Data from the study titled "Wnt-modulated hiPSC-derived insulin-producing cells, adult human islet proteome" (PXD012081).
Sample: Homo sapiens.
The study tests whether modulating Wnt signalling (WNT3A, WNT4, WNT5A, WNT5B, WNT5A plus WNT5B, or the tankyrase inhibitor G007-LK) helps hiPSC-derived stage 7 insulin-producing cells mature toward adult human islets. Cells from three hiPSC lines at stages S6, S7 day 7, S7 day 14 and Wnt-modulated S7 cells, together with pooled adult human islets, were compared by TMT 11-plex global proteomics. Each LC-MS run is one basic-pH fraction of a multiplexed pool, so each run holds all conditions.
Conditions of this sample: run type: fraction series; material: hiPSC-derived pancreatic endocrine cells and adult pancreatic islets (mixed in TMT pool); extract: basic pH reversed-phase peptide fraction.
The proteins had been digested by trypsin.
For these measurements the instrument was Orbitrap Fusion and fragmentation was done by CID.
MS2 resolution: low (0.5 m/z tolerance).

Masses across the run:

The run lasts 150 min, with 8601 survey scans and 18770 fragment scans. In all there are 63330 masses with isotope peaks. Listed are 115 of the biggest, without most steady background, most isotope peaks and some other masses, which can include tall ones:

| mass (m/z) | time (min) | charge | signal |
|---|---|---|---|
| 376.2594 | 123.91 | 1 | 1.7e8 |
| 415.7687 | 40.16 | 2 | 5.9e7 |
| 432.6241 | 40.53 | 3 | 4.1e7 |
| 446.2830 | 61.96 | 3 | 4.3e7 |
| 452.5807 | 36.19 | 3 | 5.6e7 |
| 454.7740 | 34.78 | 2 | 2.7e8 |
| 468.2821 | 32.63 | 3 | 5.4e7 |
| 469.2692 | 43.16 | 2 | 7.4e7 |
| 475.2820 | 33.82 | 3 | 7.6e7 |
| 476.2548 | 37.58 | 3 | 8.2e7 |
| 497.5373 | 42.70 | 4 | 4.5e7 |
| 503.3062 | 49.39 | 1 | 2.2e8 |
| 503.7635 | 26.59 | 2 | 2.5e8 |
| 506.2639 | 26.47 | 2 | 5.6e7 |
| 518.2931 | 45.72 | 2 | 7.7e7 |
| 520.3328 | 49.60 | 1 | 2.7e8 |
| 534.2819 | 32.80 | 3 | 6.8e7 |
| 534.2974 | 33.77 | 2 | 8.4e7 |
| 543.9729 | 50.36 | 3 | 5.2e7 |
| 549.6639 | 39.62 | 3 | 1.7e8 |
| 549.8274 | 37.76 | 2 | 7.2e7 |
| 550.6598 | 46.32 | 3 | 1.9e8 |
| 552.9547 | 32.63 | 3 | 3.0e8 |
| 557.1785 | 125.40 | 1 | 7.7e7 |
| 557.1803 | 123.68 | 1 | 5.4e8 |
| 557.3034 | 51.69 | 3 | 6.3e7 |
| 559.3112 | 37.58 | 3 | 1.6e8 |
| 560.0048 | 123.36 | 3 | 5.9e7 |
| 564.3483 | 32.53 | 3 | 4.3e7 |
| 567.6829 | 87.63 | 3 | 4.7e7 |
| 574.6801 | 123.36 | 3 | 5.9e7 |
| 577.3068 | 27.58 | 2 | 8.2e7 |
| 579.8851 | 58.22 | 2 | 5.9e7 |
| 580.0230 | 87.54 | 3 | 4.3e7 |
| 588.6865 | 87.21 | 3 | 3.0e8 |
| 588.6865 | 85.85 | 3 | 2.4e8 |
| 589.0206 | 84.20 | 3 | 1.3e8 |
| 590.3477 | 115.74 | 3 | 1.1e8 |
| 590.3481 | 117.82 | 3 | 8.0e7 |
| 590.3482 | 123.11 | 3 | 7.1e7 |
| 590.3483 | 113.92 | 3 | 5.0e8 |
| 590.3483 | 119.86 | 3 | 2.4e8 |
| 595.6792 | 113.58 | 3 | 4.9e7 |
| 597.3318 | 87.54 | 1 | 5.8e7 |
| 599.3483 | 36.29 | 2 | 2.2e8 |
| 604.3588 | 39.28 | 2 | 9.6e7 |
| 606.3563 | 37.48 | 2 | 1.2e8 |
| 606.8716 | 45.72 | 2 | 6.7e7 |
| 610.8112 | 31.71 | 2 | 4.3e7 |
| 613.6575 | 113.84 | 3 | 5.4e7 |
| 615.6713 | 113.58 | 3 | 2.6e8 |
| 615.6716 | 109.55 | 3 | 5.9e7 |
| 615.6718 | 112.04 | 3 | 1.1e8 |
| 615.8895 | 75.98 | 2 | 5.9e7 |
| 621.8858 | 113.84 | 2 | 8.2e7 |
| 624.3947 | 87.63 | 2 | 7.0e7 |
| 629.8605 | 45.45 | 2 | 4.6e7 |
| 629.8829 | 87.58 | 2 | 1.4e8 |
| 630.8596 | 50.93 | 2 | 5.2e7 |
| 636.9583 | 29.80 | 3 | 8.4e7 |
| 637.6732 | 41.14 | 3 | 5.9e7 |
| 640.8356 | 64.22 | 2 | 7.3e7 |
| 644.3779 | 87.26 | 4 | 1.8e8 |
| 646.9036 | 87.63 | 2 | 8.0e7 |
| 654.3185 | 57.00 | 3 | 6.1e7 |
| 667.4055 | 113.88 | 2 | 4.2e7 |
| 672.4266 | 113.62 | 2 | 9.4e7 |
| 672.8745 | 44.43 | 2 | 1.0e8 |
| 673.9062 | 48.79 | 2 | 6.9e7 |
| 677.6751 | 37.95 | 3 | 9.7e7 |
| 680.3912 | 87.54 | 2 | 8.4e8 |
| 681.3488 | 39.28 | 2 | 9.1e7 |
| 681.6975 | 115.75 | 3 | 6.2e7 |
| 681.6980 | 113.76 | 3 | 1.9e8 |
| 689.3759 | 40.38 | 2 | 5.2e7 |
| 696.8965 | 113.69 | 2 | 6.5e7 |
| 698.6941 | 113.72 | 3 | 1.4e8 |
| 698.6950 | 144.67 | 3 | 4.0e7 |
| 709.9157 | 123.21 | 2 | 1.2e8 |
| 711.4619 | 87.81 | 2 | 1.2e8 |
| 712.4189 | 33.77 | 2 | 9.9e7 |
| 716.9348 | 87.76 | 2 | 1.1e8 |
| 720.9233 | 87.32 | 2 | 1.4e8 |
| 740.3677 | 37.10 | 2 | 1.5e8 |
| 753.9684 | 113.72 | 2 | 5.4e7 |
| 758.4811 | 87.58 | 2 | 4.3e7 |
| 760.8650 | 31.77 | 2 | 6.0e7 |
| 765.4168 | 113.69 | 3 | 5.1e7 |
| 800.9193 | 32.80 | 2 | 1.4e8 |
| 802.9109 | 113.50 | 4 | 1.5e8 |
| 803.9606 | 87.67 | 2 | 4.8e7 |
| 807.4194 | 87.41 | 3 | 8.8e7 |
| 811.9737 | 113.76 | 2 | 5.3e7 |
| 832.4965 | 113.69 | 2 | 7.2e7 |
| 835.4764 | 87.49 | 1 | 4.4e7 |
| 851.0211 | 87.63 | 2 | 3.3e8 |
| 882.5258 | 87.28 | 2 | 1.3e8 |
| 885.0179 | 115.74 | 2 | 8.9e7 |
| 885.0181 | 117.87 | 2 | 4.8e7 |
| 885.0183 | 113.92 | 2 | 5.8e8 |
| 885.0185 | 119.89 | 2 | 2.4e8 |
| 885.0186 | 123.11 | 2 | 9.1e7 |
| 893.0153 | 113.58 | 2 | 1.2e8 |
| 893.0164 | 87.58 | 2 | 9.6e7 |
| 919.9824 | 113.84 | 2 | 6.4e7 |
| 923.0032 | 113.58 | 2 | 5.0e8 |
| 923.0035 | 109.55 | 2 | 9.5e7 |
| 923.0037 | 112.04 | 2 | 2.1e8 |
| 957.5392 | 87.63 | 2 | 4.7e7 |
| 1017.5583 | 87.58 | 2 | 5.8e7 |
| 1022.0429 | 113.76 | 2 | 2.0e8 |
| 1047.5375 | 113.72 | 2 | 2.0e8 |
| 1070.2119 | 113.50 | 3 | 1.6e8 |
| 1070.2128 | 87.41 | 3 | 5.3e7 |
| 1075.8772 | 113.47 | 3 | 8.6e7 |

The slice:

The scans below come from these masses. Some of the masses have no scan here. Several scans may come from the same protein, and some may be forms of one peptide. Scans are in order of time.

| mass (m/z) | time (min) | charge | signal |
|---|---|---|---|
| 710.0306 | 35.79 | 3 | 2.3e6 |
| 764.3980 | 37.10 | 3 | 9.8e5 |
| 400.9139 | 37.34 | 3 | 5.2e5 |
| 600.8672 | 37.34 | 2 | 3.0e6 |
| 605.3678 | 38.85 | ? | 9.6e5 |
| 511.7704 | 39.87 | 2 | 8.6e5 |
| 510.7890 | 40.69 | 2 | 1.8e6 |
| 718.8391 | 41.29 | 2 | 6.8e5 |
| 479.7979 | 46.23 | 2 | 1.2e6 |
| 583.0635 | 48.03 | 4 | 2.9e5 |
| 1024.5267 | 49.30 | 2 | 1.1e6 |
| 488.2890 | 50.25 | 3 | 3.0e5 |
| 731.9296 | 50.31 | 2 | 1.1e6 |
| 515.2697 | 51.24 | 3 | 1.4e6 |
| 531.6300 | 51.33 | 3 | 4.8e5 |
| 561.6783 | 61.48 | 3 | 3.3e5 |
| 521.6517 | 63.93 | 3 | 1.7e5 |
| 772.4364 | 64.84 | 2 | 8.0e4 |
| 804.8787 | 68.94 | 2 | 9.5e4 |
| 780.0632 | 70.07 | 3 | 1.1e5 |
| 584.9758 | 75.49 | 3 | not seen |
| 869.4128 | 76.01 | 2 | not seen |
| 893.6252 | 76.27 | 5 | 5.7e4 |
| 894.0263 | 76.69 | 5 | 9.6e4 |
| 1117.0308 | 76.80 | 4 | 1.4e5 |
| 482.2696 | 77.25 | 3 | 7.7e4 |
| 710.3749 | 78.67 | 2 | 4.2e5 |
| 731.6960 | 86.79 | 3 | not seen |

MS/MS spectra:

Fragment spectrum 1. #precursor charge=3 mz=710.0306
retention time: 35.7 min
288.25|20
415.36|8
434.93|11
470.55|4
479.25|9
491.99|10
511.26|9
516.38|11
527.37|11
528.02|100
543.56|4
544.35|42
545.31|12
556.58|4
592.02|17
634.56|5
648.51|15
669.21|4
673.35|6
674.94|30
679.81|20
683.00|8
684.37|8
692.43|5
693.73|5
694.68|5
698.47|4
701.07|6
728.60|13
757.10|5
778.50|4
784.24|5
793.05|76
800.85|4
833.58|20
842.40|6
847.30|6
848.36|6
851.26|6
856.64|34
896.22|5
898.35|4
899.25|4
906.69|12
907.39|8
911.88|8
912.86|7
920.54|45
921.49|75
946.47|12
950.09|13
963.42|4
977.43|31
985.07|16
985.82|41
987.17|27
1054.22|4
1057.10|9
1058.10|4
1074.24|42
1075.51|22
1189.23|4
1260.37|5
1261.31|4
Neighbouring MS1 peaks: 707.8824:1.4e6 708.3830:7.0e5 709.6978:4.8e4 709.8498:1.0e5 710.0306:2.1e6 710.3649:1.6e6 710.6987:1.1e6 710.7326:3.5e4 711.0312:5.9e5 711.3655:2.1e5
Sequence: [TMT6plex]-GQEPARADQLC[Carbamidomethyl]QQELR
Probability: 99%
From: Peripherin (PRPH, P41219)
Explained peaks:
288.25  y2
415.36  b2
434.93  b6(2+)
516.38  a3
527.37  b3-17 or y4-18
528.02  b8(2+)
544.35  b3
545.31  y4
592.02  b9(2+)
648.51  b10(2+)
673.35  y5
684.37  a5
728.60  b11(2+)
793.05  y13(2+)
833.58  y6
856.64  b13(2+)
911.88  b14-18(2+)
946.47  y7
977.43  b15(2+)

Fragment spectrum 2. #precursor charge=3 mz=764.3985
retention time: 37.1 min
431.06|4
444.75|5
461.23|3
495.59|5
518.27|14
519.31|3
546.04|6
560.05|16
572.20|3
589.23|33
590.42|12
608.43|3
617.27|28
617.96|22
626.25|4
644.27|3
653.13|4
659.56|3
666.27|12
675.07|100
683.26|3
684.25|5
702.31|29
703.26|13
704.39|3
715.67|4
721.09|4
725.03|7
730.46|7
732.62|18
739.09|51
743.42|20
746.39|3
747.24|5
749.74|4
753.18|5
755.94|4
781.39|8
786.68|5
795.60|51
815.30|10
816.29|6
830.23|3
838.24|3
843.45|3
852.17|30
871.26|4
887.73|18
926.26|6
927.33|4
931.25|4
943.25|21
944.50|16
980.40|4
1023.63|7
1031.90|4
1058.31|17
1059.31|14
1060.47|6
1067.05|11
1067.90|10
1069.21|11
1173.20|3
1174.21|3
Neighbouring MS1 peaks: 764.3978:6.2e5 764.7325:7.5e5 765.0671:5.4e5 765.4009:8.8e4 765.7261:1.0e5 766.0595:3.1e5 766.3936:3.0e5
Sequence: [TMT6plex]-SRTSVQTEDDQLIAGQSAR
Probability: 99%
From: Catenin alpha-1 (CTNNA1, P35221) (or a close relative)
Explained peaks:
461.23  y4
518.27  y5
519.31  y5 iso1
560.05  b8(2+)
572.20  y6-17
589.23  y6
590.42  y6 iso1
617.27  b9(2+)
644.27  b4-17
666.27  b10-17(2+) or b10-18(2+)
675.07  b10(2+)
684.25  y7-18
702.31  y7
703.26  y7 iso1
739.09  b11(2+)
743.42  b5-17
795.60  b12(2+)
815.30  y8
816.29  y8 iso1
852.17  b13(2+)
887.73  b14(2+)
943.25  y9
1023.63  b17(2+)
1058.31  y10
1059.31  y10 iso1

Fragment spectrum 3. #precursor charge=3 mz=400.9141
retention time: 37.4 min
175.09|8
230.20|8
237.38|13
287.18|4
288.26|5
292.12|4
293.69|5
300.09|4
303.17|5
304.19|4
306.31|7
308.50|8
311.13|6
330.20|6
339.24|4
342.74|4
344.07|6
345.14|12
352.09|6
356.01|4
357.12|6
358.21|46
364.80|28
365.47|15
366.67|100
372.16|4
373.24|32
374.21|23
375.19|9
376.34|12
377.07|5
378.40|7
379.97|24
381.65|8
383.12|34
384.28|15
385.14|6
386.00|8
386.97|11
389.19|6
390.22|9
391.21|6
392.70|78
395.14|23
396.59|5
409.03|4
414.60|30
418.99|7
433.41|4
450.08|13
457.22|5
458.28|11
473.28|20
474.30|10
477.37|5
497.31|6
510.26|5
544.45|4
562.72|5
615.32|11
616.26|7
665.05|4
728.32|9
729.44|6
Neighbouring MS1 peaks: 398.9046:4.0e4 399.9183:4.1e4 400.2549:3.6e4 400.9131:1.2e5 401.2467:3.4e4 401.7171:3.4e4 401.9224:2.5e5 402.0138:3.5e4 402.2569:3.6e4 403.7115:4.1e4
Sequence: [TMT6plex]-AVSGAIVAQR
Probability: 99%
From: Pleckstrin homology domain-containing family A member 1 (PLEKHA1, Q9HB21)
Explained peaks:
175.09  y1
237.38  y4(2+)
293.69  y5(2+)
303.17  y2
358.21  y7(2+)
364.80  b6(2+)
395.14  prec-18(3+)
414.60  b7(2+)
450.08  b8(2+)
473.28  y4
544.45  b4
615.32  b5
728.32  b6
729.44  b6 iso1

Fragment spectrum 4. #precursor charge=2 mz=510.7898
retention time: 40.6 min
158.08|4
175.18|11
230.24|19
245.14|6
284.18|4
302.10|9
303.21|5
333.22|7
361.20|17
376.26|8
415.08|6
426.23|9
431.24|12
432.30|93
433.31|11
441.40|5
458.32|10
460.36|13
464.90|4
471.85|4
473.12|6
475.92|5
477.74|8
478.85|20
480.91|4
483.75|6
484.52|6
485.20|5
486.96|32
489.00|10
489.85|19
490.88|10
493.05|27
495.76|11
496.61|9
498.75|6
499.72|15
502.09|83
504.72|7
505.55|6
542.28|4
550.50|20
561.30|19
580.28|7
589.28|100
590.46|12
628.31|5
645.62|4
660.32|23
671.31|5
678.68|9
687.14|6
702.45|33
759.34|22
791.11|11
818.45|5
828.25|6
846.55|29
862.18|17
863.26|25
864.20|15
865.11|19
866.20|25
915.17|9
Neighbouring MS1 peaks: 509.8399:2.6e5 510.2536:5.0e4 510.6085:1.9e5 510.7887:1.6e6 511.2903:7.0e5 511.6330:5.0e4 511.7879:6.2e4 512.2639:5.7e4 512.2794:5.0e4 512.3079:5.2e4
Sequence: [TMT6plex]-MVEIGSR
Probability: 99%
From: Nucleolar transcription factor 1 (UBTF, P17480)
Explained peaks:
158.08  y1-17
175.18  y1
245.14  y2-17
302.10  y3-17
333.22  a1
361.20  b1
432.30  y4
433.31  y4 iso1
460.36  b2
502.09  prec-18(2+)
561.30  y5 or a3
589.28  b3
590.46  b3 iso1
660.32  y6
702.45  b4
759.34  b5
818.45  a6
846.55  b6

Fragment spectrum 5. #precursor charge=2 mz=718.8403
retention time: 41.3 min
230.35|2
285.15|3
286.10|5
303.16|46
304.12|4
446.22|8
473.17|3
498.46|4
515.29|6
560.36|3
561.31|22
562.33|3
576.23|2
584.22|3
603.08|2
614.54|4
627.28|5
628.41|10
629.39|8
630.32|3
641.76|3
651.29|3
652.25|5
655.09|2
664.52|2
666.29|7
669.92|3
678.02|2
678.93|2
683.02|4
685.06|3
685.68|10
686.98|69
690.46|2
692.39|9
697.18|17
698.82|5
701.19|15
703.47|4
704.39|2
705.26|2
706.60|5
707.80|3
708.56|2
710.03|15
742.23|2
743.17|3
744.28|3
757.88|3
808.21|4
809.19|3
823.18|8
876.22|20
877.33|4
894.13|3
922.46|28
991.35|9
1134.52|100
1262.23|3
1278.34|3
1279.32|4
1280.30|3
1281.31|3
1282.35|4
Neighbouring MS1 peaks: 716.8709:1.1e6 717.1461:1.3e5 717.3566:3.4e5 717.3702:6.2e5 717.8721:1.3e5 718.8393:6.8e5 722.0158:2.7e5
Sequence: [TMT6plex]-TDDMMVPDQR
Probability: 99%
From: AT-rich interactive domain-containing protein 1B (ARID1B, Q8NFD5)
Explained peaks:
285.15  y2-18
286.10  y2-17
303.16  y2
446.22  b2
515.29  y4
561.31  b3
562.33  b3 iso1
692.39  b4
710.03  prec-18(2+)
876.22  y7
877.33  y7 iso1
922.46  b6
991.35  y8
1134.52  b8

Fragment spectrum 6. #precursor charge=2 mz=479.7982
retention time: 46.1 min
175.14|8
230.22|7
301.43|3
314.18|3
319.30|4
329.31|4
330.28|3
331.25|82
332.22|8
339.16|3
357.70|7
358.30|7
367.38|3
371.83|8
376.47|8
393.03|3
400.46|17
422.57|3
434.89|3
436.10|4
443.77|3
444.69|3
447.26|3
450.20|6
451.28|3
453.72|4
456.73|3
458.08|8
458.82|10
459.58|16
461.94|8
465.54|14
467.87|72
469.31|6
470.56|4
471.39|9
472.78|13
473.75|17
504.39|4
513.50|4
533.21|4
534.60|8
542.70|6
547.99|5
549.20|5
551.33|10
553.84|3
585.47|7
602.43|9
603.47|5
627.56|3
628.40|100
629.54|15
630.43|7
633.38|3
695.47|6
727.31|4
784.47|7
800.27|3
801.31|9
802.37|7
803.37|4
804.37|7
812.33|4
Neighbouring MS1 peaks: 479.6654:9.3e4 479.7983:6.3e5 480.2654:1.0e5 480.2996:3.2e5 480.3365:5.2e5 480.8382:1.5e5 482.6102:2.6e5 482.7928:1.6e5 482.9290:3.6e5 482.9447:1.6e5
Sequence: [TMT6plex]-VALDVGR
Probability: 90%
From: DNA polymerase subunit gamma-2 (POLG2, Q9UHN1)
Explained peaks:
175.14  y1
314.18  y3-17
329.31  b1
331.25  y3
400.46  b2
513.50  b3
628.40  b4
629.54  b4 iso1
784.47  b6

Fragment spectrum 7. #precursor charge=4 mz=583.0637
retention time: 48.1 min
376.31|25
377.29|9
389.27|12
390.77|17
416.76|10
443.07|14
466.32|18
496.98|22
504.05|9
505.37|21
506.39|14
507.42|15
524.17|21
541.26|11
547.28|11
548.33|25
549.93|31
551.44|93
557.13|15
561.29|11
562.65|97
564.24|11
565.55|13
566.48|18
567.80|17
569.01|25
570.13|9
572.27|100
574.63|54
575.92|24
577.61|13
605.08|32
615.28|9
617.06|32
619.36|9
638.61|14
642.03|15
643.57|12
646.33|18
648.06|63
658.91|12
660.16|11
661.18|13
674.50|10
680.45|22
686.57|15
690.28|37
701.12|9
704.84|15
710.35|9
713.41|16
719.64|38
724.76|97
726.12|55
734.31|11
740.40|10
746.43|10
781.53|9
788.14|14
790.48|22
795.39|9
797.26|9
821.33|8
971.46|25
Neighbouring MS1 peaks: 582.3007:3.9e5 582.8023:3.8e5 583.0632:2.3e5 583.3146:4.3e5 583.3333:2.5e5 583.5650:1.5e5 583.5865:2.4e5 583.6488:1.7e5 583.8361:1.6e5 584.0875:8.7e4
Sequence: [TMT6plex]-RQLQEERPELSESELTR
Probability: 95%
From: Nucleolar transcription factor 1 (UBTF, P17480)
Explained peaks:
389.27  y3
507.42  b6(2+)
605.08  y5 or b13(3+)
648.06  b14(3+)
658.91  y11(2+)
734.31  y6
788.14  y13(2+)
821.33  y7

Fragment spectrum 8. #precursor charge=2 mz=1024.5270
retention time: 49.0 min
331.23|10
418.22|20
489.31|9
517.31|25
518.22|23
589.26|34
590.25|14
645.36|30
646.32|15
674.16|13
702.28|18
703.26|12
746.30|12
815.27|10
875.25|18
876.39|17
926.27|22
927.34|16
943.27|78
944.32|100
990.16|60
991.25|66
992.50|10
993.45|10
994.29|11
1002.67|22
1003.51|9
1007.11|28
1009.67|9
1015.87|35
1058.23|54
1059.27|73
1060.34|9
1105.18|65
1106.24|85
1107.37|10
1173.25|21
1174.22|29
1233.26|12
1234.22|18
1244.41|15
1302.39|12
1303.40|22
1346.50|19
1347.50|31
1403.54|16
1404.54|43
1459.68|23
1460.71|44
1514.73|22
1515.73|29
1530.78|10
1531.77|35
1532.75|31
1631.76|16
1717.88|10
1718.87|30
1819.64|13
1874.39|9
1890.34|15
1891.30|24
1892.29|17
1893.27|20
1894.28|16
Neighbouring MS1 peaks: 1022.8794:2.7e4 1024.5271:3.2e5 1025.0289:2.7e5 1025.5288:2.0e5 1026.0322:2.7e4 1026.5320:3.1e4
Compared with scan 2, the neutral mass is about 243.13 Da lighter. Recurring here: scan 2's y6, y7, y8, y9 and y10.
Sequence: [TMT6plex]-TSVQTEDDQLIAGQSAR
Probability: 99%
From: Catenin alpha-1 (CTNNA1, P35221) (or a close relative)
Explained peaks:
331.23  b1
418.22  b2
489.31  a3
517.31  b3
589.26  y6
590.25  y6 iso1
645.36  b4
646.32  b4 iso1
702.28  y7
746.30  b5
815.27  y8
875.25  b6
943.27  y9
990.16  b7
1015.87  prec-18(2+)
1058.23  y10
1302.39  y12
1346.50  b10
1403.54  y13
1459.68  b11
1514.73  y14-17
1530.78  b12
1531.77  y14
1532.75  y14 iso1
1717.88  y16

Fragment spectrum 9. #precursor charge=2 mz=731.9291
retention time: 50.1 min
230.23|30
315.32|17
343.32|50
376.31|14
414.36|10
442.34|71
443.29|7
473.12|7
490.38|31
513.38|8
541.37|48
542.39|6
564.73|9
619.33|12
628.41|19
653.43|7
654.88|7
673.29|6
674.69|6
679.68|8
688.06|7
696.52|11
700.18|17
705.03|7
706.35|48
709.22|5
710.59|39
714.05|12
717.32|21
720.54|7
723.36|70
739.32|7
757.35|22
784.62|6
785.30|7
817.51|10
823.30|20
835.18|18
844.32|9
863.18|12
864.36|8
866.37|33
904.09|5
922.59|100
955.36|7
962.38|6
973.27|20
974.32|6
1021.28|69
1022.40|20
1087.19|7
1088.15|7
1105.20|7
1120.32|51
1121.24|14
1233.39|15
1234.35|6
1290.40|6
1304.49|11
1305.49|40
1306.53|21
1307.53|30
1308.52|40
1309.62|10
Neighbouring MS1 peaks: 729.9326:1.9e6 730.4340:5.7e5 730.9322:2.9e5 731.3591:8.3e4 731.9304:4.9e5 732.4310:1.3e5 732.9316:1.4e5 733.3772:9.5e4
Sequence: [TMT6plex]-LVVSESENK[TMT6plex]
Probability: 99%
From: FRAS1-related extracellular matrix protein 2 (FREM2, Q5SZK8)
Explained peaks:
315.32  a1
343.32  b1
376.31  y1
414.36  a2
442.34  b2
443.29  b2 iso1
473.12  y2-17
490.38  y2
513.38  a3
541.37  b3
542.39  b3 iso1
619.33  y3
628.41  b4
706.35  y4
723.36  prec-18(2+)
739.32  b5-18
757.35  b5
817.51  y5-18
835.18  y5
844.32  b6
922.59  y6
955.36  b7-18
973.27  b7
974.32  b7 iso1
1021.28  y7
1022.40  y7 iso1
1120.32  y8
1121.24  y8 iso1

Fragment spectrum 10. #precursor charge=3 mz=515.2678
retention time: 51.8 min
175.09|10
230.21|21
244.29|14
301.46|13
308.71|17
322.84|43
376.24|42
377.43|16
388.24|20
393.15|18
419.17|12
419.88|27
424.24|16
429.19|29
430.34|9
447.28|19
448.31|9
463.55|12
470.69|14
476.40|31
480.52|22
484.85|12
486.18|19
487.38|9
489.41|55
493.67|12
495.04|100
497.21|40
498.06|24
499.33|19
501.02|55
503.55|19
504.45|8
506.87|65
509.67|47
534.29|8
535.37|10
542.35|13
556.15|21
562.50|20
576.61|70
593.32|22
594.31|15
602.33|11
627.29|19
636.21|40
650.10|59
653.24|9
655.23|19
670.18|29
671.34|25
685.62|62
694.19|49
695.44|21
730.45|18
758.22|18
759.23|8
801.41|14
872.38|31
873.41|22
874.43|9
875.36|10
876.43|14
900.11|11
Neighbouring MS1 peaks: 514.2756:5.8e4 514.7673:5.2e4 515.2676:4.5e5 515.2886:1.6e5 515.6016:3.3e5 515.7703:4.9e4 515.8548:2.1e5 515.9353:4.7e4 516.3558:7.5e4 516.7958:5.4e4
Sequence: [TMT6plex]-REEMVNYFAR
Probability: 99%
From: N-alpha-acetyltransferase 35, NatC auxiliary subunit (NAA35, Q5VZE5)
Explained peaks:
175.09  y1
322.84  b3(2+)
388.24  b4(2+)
393.15  y3
495.04  b6(2+)
497.21  b2-18
509.67  prec-18(3+)
556.15  y4
576.61  b7(2+)
627.29  b3-17
650.10  b8(2+)
670.18  y5
685.62  b9(2+)

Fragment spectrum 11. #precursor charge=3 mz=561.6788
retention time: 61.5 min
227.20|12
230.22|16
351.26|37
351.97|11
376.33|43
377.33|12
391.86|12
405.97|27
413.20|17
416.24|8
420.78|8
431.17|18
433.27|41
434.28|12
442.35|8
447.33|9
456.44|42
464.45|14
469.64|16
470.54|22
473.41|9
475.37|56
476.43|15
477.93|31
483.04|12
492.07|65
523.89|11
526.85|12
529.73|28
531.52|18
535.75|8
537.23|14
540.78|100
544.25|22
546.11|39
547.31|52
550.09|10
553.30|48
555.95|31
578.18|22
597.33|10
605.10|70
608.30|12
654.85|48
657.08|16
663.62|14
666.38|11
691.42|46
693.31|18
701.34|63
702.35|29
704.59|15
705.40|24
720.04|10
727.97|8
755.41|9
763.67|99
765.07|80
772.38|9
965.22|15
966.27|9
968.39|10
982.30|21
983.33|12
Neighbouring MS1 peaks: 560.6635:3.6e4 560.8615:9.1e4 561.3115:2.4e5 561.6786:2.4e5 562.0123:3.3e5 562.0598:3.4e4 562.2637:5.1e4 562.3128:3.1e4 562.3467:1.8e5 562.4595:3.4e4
Sequence: [TMT6plex]-VRVPETAPEVK[TMT6plex]
Probability: 99%
From: E3 ubiquitin-protein ligase UBR3 (UBR3, Q6ZT12)
Explained peaks:
351.26  y4(2+)
376.33  y1
377.33  y1 iso1
405.97  b5(2+)
456.44  b6(2+)
475.37  y2
476.43  y2 iso1
483.04  b7-18(2+)
492.07  b7(2+)
531.52  b8-18(2+)
540.78  b8(2+)
555.95  prec-18(3+)
605.10  b9(2+)
654.85  b10(2+)
701.34  y4
702.35  y4 iso1
772.38  y5

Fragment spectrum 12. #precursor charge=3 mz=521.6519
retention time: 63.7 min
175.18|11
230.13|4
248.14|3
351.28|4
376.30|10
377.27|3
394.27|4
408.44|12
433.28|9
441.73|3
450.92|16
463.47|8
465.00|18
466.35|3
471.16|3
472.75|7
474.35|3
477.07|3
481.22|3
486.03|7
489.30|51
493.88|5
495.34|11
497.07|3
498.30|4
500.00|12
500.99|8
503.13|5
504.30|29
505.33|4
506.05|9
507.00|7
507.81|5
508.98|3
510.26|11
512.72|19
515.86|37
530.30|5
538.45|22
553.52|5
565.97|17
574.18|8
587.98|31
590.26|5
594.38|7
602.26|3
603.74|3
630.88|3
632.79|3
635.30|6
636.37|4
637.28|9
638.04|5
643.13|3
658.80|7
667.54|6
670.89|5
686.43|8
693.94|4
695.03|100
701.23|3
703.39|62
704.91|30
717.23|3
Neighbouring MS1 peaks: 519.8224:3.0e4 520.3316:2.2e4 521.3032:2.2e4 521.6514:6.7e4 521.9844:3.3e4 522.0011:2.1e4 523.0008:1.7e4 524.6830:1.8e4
Sequence: [TMT6plex]-K[TMT6plex]NNLFVVDR
Probability: 95%
From: AT-rich interactive domain-containing protein 1B (ARID1B, Q8NFD5)
Explained peaks:
175.18  y1
408.44  b3(2+)
465.00  b4(2+)
515.86  prec-18(3+)
538.45  b5(2+)
587.98  b6(2+)
635.30  y5
637.28  b7(2+)
695.03  b8(2+)

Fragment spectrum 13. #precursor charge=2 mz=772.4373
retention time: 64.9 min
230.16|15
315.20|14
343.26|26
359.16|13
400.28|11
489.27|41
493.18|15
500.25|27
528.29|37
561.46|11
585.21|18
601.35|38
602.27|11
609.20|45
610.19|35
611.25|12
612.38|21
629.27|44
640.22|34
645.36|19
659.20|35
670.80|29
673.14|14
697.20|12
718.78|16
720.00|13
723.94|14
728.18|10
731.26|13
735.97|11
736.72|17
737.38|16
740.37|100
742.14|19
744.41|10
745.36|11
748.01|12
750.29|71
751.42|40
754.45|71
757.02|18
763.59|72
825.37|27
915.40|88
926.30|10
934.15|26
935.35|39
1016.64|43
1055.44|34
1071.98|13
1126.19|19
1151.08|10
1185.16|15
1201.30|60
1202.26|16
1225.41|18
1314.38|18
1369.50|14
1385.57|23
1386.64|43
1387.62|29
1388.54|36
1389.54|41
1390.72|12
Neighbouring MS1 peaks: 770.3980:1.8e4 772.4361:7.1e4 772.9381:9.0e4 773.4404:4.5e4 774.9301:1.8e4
Sequence: [TMT6plex]-LGQTPVTEAVSGR
Probability: 99%
From: 2-(3-amino-3-carboxypropyl)histidine synthase subunit 2 (DPH2, Q9BQC3)
Explained peaks:
315.20  a1
343.26  b1
400.28  b2
489.27  y5
500.25  a3
528.29  b3
601.35  y12(2+) or a4
612.38  b4-17
629.27  b4
763.59  prec-18(2+)
825.37  b6
915.40  y9
926.30  b7
1016.64  y10
1055.44  b8
1201.30  y12
1202.26  y12 iso1
1369.50  b12

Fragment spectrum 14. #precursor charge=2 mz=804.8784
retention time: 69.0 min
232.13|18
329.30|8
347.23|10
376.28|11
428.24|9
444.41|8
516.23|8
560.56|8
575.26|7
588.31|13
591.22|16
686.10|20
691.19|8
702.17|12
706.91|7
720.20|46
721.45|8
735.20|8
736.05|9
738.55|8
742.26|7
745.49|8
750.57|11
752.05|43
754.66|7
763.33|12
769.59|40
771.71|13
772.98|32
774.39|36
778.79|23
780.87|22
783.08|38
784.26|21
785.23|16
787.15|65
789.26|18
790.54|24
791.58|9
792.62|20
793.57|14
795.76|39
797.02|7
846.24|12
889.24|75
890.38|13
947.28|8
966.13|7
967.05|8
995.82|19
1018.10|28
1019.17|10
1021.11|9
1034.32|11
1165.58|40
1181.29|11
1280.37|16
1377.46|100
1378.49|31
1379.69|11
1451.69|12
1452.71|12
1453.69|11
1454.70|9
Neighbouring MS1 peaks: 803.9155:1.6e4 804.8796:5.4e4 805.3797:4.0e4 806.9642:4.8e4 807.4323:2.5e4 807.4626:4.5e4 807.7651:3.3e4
Sequence: [TMT6plex]-TQEWDEFPN[Deamidated]GR
Probability: 99%
From: Methylenetetrahydrofolate reductase (NADPH) (MTHFR, P42898)
Explained peaks:
232.13  y2
347.23  y3
588.31  b3
591.22  y5
702.17  y6-18
720.20  y6
774.39  b4
795.76  prec-18(2+)
889.24  b5
890.38  b5 iso1
1021.11  y8
1165.58  b7
1377.46  b9
1378.49  b9 iso1

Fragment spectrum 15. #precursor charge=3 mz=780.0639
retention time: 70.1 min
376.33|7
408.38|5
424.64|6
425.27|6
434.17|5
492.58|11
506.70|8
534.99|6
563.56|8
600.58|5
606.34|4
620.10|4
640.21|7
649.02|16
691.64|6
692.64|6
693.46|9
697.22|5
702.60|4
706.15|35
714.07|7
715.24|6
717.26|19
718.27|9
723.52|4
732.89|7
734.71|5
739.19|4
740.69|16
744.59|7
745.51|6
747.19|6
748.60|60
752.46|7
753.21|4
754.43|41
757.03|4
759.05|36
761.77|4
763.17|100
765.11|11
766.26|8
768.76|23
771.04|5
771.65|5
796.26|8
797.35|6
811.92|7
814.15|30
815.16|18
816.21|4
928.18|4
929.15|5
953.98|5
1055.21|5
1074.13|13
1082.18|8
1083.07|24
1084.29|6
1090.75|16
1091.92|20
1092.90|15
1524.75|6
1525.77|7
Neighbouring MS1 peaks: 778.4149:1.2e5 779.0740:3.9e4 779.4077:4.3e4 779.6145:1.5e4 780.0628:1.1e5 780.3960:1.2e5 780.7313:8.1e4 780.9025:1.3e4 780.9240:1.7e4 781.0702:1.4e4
Sequence: [TMT6plex]-K[TMT6plex]FNYGGGNNNPPWGSDR
Probability: 99%
From: Chromodomain-helicase-DNA-binding protein 2 (CHD2, O14647)
Explained peaks:
434.17  y4
534.99  b5(2+)
563.56  b6(2+)
649.02  b8(2+)
706.15  b9(2+)
717.26  y6
718.27  y6 iso1
763.17  b10(2+)
814.15  y7
815.16  y7 iso1
1524.75  b10

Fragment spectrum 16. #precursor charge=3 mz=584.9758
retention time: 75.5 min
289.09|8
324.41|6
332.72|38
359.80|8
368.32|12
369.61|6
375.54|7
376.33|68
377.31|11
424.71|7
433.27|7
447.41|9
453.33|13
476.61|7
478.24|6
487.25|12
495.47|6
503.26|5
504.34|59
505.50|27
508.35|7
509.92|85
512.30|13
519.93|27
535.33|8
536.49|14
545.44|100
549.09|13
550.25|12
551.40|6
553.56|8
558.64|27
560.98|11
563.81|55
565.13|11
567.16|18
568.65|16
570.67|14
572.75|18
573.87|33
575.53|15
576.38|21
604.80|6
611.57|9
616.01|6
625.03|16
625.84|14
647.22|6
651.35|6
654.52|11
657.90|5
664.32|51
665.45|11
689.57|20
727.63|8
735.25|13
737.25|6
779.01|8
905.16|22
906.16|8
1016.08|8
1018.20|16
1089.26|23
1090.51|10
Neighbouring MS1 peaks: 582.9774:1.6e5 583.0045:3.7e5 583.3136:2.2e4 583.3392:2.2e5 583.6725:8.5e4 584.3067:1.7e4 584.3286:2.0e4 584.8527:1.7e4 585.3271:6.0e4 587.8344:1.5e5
Sequence: [TMT6plex]-SWTDADLAC[Carbamidomethyl]QK[TMT6plex]
Probability: 90%
From: Regenerating islet-derived protein 3-alpha (REG3A, Q06141)
Explained peaks:
289.09  a1
332.72  y3(2+)
368.32  y4(2+)
376.33  y1
377.31  y1 iso1
424.71  y5(2+)
453.33  b6(2+)
487.25  y2-17
503.26  b2
504.34  y2
509.92  b7(2+)
545.44  b8(2+)
575.53  y8(2+)
647.22  y3-17
664.32  y3
665.45  y3 iso1
689.57  b10(2+)
735.25  y4
905.16  b6
906.16  b6 iso1
1018.20  b7
1089.26  b8

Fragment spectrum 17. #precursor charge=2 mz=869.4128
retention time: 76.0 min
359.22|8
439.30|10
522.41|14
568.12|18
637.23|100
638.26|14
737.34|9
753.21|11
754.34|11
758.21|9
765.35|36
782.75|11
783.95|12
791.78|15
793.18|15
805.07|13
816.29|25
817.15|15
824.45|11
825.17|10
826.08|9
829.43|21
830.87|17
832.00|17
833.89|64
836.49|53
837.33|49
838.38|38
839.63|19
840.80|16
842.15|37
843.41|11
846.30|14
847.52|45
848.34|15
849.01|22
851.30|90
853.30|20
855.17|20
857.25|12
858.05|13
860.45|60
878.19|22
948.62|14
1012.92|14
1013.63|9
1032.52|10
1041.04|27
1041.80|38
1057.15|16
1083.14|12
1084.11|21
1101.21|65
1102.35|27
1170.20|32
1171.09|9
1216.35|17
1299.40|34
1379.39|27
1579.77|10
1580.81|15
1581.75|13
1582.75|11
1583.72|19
Sequence: [TMT6plex]-EYDQLYEEYTR
Probability: 99%
From: Phosphatidylinositol 3-kinase regulatory subunit beta (PIK3R2, O00459)
Explained peaks:
359.22  b1
568.12  y4
637.23  b3
638.26  b3 iso1
765.35  b4
860.45  prec-18(2+)
878.19  b5
1101.21  y8
1102.35  y8 iso1
1170.20  b7
1171.09  b7 iso1
1216.35  y9
1299.40  b8
1379.39  y10

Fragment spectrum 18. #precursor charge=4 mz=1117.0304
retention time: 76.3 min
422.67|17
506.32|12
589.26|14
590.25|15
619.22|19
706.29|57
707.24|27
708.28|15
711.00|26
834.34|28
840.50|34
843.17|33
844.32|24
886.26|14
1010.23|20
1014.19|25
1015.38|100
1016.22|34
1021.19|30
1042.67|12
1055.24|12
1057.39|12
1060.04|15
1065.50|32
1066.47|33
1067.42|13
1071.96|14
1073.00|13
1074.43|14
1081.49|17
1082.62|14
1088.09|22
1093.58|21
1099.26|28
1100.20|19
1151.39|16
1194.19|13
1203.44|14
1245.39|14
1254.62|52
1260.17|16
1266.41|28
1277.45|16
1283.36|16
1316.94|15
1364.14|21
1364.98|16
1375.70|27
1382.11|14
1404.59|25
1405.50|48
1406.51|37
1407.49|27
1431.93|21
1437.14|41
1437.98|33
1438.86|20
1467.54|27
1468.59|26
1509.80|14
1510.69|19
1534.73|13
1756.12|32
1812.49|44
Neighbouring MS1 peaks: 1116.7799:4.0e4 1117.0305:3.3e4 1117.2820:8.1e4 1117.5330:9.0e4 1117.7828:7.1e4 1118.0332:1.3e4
Sequence: [TMT6plex]-IYYSEETSSDQGNEDEEEPK[TMT6plex]EVSSSTELHSNEK[TMT6plex] via the M+1 peak
Probability: 65%
Other possibilities: anything else (35%)
From: 1-phosphatidylinositol 4,5-bisphosphate phosphodiesterase gamma-1 (PLCG1, P19174), if the peptide is right
Explained peaks:
619.22  y3
706.29  y4
707.24  y4 iso1
843.17  y5
1014.19  b6
1065.50  y15(2+)
1088.09  y25(3+)
1316.94  y19(2+)
1404.59  b10

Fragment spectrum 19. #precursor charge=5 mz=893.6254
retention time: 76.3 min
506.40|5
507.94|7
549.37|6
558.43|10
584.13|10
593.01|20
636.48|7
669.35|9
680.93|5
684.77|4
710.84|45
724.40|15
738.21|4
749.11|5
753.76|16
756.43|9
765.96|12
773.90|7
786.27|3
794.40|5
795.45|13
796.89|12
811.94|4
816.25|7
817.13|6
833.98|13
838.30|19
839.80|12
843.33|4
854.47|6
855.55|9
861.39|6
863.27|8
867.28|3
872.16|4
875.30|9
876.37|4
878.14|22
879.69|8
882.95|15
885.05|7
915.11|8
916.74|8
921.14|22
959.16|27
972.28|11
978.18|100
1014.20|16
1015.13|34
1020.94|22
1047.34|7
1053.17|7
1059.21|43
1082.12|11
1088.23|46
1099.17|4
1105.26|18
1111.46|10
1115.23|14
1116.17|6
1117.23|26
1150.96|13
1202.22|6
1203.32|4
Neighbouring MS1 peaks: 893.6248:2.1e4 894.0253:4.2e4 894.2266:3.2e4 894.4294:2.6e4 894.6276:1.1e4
Sequence: [TMT6plex]-IYYSEETSSDQGNEDEEEPK[TMT6plex]EVSSSTELHSNEK[TMT6plex]
Probability: 99%
From: 1-phosphatidylinositol 4,5-bisphosphate phosphodiesterase gamma-1 (PLCG1, P19174)
Explained peaks:
506.40  b2
669.35  b3
680.93  y10(2+)
724.40  y11(2+)
756.43  b4
796.89  y17(3+)
843.33  y5
978.18  y22(3+)
1020.94  y23(3+)
1059.21  y24(3+)
1088.23  y25(3+)

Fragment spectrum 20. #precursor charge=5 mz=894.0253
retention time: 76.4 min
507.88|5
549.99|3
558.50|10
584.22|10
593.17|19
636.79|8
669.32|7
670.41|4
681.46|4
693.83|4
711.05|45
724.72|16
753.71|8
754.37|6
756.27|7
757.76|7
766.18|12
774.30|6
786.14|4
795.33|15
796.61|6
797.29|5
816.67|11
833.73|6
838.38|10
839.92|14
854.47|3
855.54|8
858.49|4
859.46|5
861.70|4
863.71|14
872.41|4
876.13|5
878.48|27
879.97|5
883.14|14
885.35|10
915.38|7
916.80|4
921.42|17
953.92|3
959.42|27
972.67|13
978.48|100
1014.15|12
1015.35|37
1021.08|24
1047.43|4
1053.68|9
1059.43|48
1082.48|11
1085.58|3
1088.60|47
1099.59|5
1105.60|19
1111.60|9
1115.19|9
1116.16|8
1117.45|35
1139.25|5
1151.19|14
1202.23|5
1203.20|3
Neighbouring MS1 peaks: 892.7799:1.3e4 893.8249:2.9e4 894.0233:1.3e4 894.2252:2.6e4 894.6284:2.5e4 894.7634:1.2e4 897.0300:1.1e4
Sequence: [TMT6plex]-IYYSEETSSDQGNEDEEEPK[TMT6plex]EVSSSTELHSNEK[TMT6plex] via the M+2 peak
Probability: 90%
From: 1-phosphatidylinositol 4,5-bisphosphate phosphodiesterase gamma-1 (PLCG1, P19174)
Explained peaks:
669.32  b3
670.41  b3 iso1
756.27  b4
838.38  y13(2+)
839.92  y18(3+)
878.48  y19(3+)
885.35  b5
921.42  y20(3+)
959.42  y21(3+)
978.48  y22(3+)
1021.08  y23(3+)
1059.43  y24(3+)
1085.58  y7
1088.60  y25(3+)
1117.45  y26(3+)
1151.19  y27(3+)

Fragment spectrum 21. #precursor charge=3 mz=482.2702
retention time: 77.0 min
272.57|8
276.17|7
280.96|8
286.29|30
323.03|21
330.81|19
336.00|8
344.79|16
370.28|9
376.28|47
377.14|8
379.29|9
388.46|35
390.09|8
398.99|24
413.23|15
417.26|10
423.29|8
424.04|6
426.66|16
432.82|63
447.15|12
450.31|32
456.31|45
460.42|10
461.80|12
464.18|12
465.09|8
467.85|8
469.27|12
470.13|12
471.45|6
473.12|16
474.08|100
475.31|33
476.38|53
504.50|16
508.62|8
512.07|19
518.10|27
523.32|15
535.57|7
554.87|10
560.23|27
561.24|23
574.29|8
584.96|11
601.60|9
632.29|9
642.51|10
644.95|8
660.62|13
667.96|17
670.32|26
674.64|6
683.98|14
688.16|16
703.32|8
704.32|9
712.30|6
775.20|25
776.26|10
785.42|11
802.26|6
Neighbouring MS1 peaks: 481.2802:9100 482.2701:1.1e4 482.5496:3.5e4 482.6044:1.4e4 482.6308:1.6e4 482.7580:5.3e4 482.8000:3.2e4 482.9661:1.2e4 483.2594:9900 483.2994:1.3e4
Sequence: [TMT6plex]-MLPVSGAFHTR
Probability: 95%
From: Malonyl-CoA-acyl carrier protein transacylase, mitochondrial (MCAT, Q8IVS2)
Explained peaks:
276.17  y2
344.79  y6(2+)
379.29  b5(2+) or y7-18(2+)
388.46  y7(2+)
413.23  y3
474.08  b2
476.38  prec-18(3+)
560.23  y4
670.32  b4
688.16  y6
775.20  y7
776.26  y7 iso1

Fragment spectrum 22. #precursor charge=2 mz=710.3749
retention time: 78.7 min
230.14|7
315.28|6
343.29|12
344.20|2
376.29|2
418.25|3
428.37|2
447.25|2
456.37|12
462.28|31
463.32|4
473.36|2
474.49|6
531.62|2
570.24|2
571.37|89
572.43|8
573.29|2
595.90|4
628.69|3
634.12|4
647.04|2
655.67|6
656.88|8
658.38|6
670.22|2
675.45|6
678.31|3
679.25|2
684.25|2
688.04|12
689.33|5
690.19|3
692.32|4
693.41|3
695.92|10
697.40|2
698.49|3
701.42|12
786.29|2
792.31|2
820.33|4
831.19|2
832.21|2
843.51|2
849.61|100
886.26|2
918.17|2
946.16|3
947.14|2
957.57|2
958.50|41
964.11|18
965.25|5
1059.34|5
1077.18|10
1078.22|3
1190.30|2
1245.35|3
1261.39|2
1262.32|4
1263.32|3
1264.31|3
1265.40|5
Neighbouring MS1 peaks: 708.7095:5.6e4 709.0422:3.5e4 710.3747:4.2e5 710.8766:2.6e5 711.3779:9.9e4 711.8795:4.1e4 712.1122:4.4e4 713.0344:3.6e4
Sequence: [TMT6plex]-LLN[Deamidated]GSAGDTWR
Probability: 99%
From: Tumor necrosis factor receptor superfamily member 16 (NGFR, P08138)
Explained peaks:
315.28  a1
343.29  b1
428.37  a2
456.37  b2
462.28  y3
463.32  y3 iso1
571.37  b3
572.43  b3 iso1
697.40  b5-18
698.49  b5-17
701.42  prec-18(2+)
843.51  b7
849.61  y8
958.50  b8

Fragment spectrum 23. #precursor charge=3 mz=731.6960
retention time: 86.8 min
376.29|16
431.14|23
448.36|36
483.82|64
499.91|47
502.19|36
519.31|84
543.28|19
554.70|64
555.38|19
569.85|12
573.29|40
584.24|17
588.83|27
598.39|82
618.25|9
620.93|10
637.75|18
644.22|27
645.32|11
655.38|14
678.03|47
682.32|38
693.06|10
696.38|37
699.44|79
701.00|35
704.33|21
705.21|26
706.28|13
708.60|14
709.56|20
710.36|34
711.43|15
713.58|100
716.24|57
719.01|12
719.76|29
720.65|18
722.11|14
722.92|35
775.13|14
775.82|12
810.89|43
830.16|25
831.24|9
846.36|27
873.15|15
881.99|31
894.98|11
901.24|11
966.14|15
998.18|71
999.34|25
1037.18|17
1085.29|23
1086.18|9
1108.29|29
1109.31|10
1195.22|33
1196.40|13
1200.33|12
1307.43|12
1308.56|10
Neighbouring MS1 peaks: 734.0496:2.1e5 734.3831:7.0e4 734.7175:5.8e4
Sequence: [TMT6plex]-DMGAQYAAASPAWAAAQQR
Probability: 99%
From: AT-rich interactive domain-containing protein 1B (ARID1B, Q8NFD5)
Explained peaks:
431.14  y3
499.91  y9(2+)
502.19  y4
543.28  y10(2+)
554.70  b9(2+)
573.29  y5
598.39  b10(2+)
637.75  b11-18(2+)
644.22  y6
645.32  y6 iso1
682.32  b12(2+)
775.13  b13(2+)
810.89  b14(2+)
830.16  y7
831.24  y7 iso1
846.36  b15(2+)
881.99  b16(2+)
901.24  y8
966.14  b7
998.18  y9
999.34  y9 iso1
1037.18  b8
1085.29  y10
1086.18  y10 iso1
1108.29  b9
1109.31  b9 iso1
1195.22  b10
1196.40  b10 iso1

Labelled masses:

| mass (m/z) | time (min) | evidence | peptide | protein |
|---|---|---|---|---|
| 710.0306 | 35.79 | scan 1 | [TMT6plex]-GQEPARADQLC[Carbamidomethyl]QQELR | PRPH |
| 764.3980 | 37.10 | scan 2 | [TMT6plex]-SRTSVQTEDDQLIAGQSAR | CTNNA1 (or a close relative) |
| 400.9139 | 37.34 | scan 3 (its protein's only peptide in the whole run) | [TMT6plex]-AVSGAIVAQR | PLEKHA1 (rests on one peptide) |
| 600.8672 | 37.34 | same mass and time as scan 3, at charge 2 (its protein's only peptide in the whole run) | [TMT6plex]-AVSGAIVAQR | PLEKHA1 (rests on one peptide) |
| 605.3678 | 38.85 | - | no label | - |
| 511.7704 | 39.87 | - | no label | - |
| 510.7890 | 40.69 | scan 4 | [TMT6plex]-MVEIGSR | UBTF |
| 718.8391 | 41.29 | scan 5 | [TMT6plex]-TDDMMVPDQR | ARID1B |
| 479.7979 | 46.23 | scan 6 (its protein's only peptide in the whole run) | [TMT6plex]-VALDVGR | POLG2 (rests on one peptide) |
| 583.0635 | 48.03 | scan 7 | [TMT6plex]-RQLQEERPELSESELTR | UBTF |
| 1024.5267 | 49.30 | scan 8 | [TMT6plex]-TSVQTEDDQLIAGQSAR | CTNNA1 (or a close relative) |
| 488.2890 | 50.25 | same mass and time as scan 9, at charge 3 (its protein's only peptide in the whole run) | [TMT6plex]-LVVSESENK[TMT6plex] | FREM2 (rests on one peptide) |
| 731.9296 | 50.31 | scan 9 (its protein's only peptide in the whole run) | [TMT6plex]-LVVSESENK[TMT6plex] | FREM2 (rests on one peptide) |
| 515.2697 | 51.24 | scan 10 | [TMT6plex]-REEMVNYFAR | NAA35 |
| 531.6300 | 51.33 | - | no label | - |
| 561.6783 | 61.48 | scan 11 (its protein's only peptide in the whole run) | [TMT6plex]-VRVPETAPEVK[TMT6plex] | UBR3 (rests on one peptide) |
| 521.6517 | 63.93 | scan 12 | [TMT6plex]-K[TMT6plex]NNLFVVDR | ARID1B |
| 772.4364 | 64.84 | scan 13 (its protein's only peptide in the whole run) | [TMT6plex]-LGQTPVTEAVSGR | DPH2 (rests on one peptide) |
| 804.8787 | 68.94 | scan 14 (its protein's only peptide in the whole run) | [TMT6plex]-TQEWDEFPN[Deamidated]GR | MTHFR (rests on one peptide) |
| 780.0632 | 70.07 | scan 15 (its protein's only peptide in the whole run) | [TMT6plex]-K[TMT6plex]FNYGGGNNNPPWGSDR | CHD2 (rests on one peptide) |
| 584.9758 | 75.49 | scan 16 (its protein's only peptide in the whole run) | [TMT6plex]-SWTDADLAC[Carbamidomethyl]QK[TMT6plex] | REG3A (rests on one peptide) |
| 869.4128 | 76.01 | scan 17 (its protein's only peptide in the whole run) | [TMT6plex]-EYDQLYEEYTR | PIK3R2 (rests on one peptide) |
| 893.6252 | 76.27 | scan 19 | [TMT6plex]-IYYSEETSSDQGNEDEEEPK[TMT6plex]EVSSSTELHSNEK[TMT6plex] | PLCG1 |
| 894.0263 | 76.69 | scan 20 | [TMT6plex]-IYYSEETSSDQGNEDEEEPK[TMT6plex]EVSSSTELHSNEK[TMT6plex] via the M+2 peak | PLCG1 |
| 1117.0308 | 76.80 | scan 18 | [TMT6plex]-IYYSEETSSDQGNEDEEEPK[TMT6plex]EVSSSTELHSNEK[TMT6plex] via the M+1 peak (uncertain) | PLCG1, if the peptide is right |
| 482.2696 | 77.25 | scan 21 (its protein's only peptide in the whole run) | [TMT6plex]-MLPVSGAFHTR | MCAT (rests on one peptide) |
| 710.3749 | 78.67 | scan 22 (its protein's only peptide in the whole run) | [TMT6plex]-LLN[Deamidated]GSAGDTWR | NGFR (rests on one peptide) |
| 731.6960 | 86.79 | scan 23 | [TMT6plex]-DMGAQYAAASPAWAAAQQR | ARID1B |

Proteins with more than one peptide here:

- Scans 2 and 8: 2 peptides of Catenin alpha-1 (CTNNA1, P35221). These scans cover residues 652-670 of its 906 residues. Each could also come from a close relative.
- Scans 4 and 7: 2 peptides of Nucleolar transcription factor 1 (UBTF, P17480). These scans cover residues 423-439 and 597-603 of its 764 residues.
- Scans 5, 12 and 23: 3 peptides of AT-rich interactive domain-containing protein 1B (ARID1B, Q8NFD5). These scans cover residues 561-579, 1566-1575 and 1864-1872 of its 2319 residues.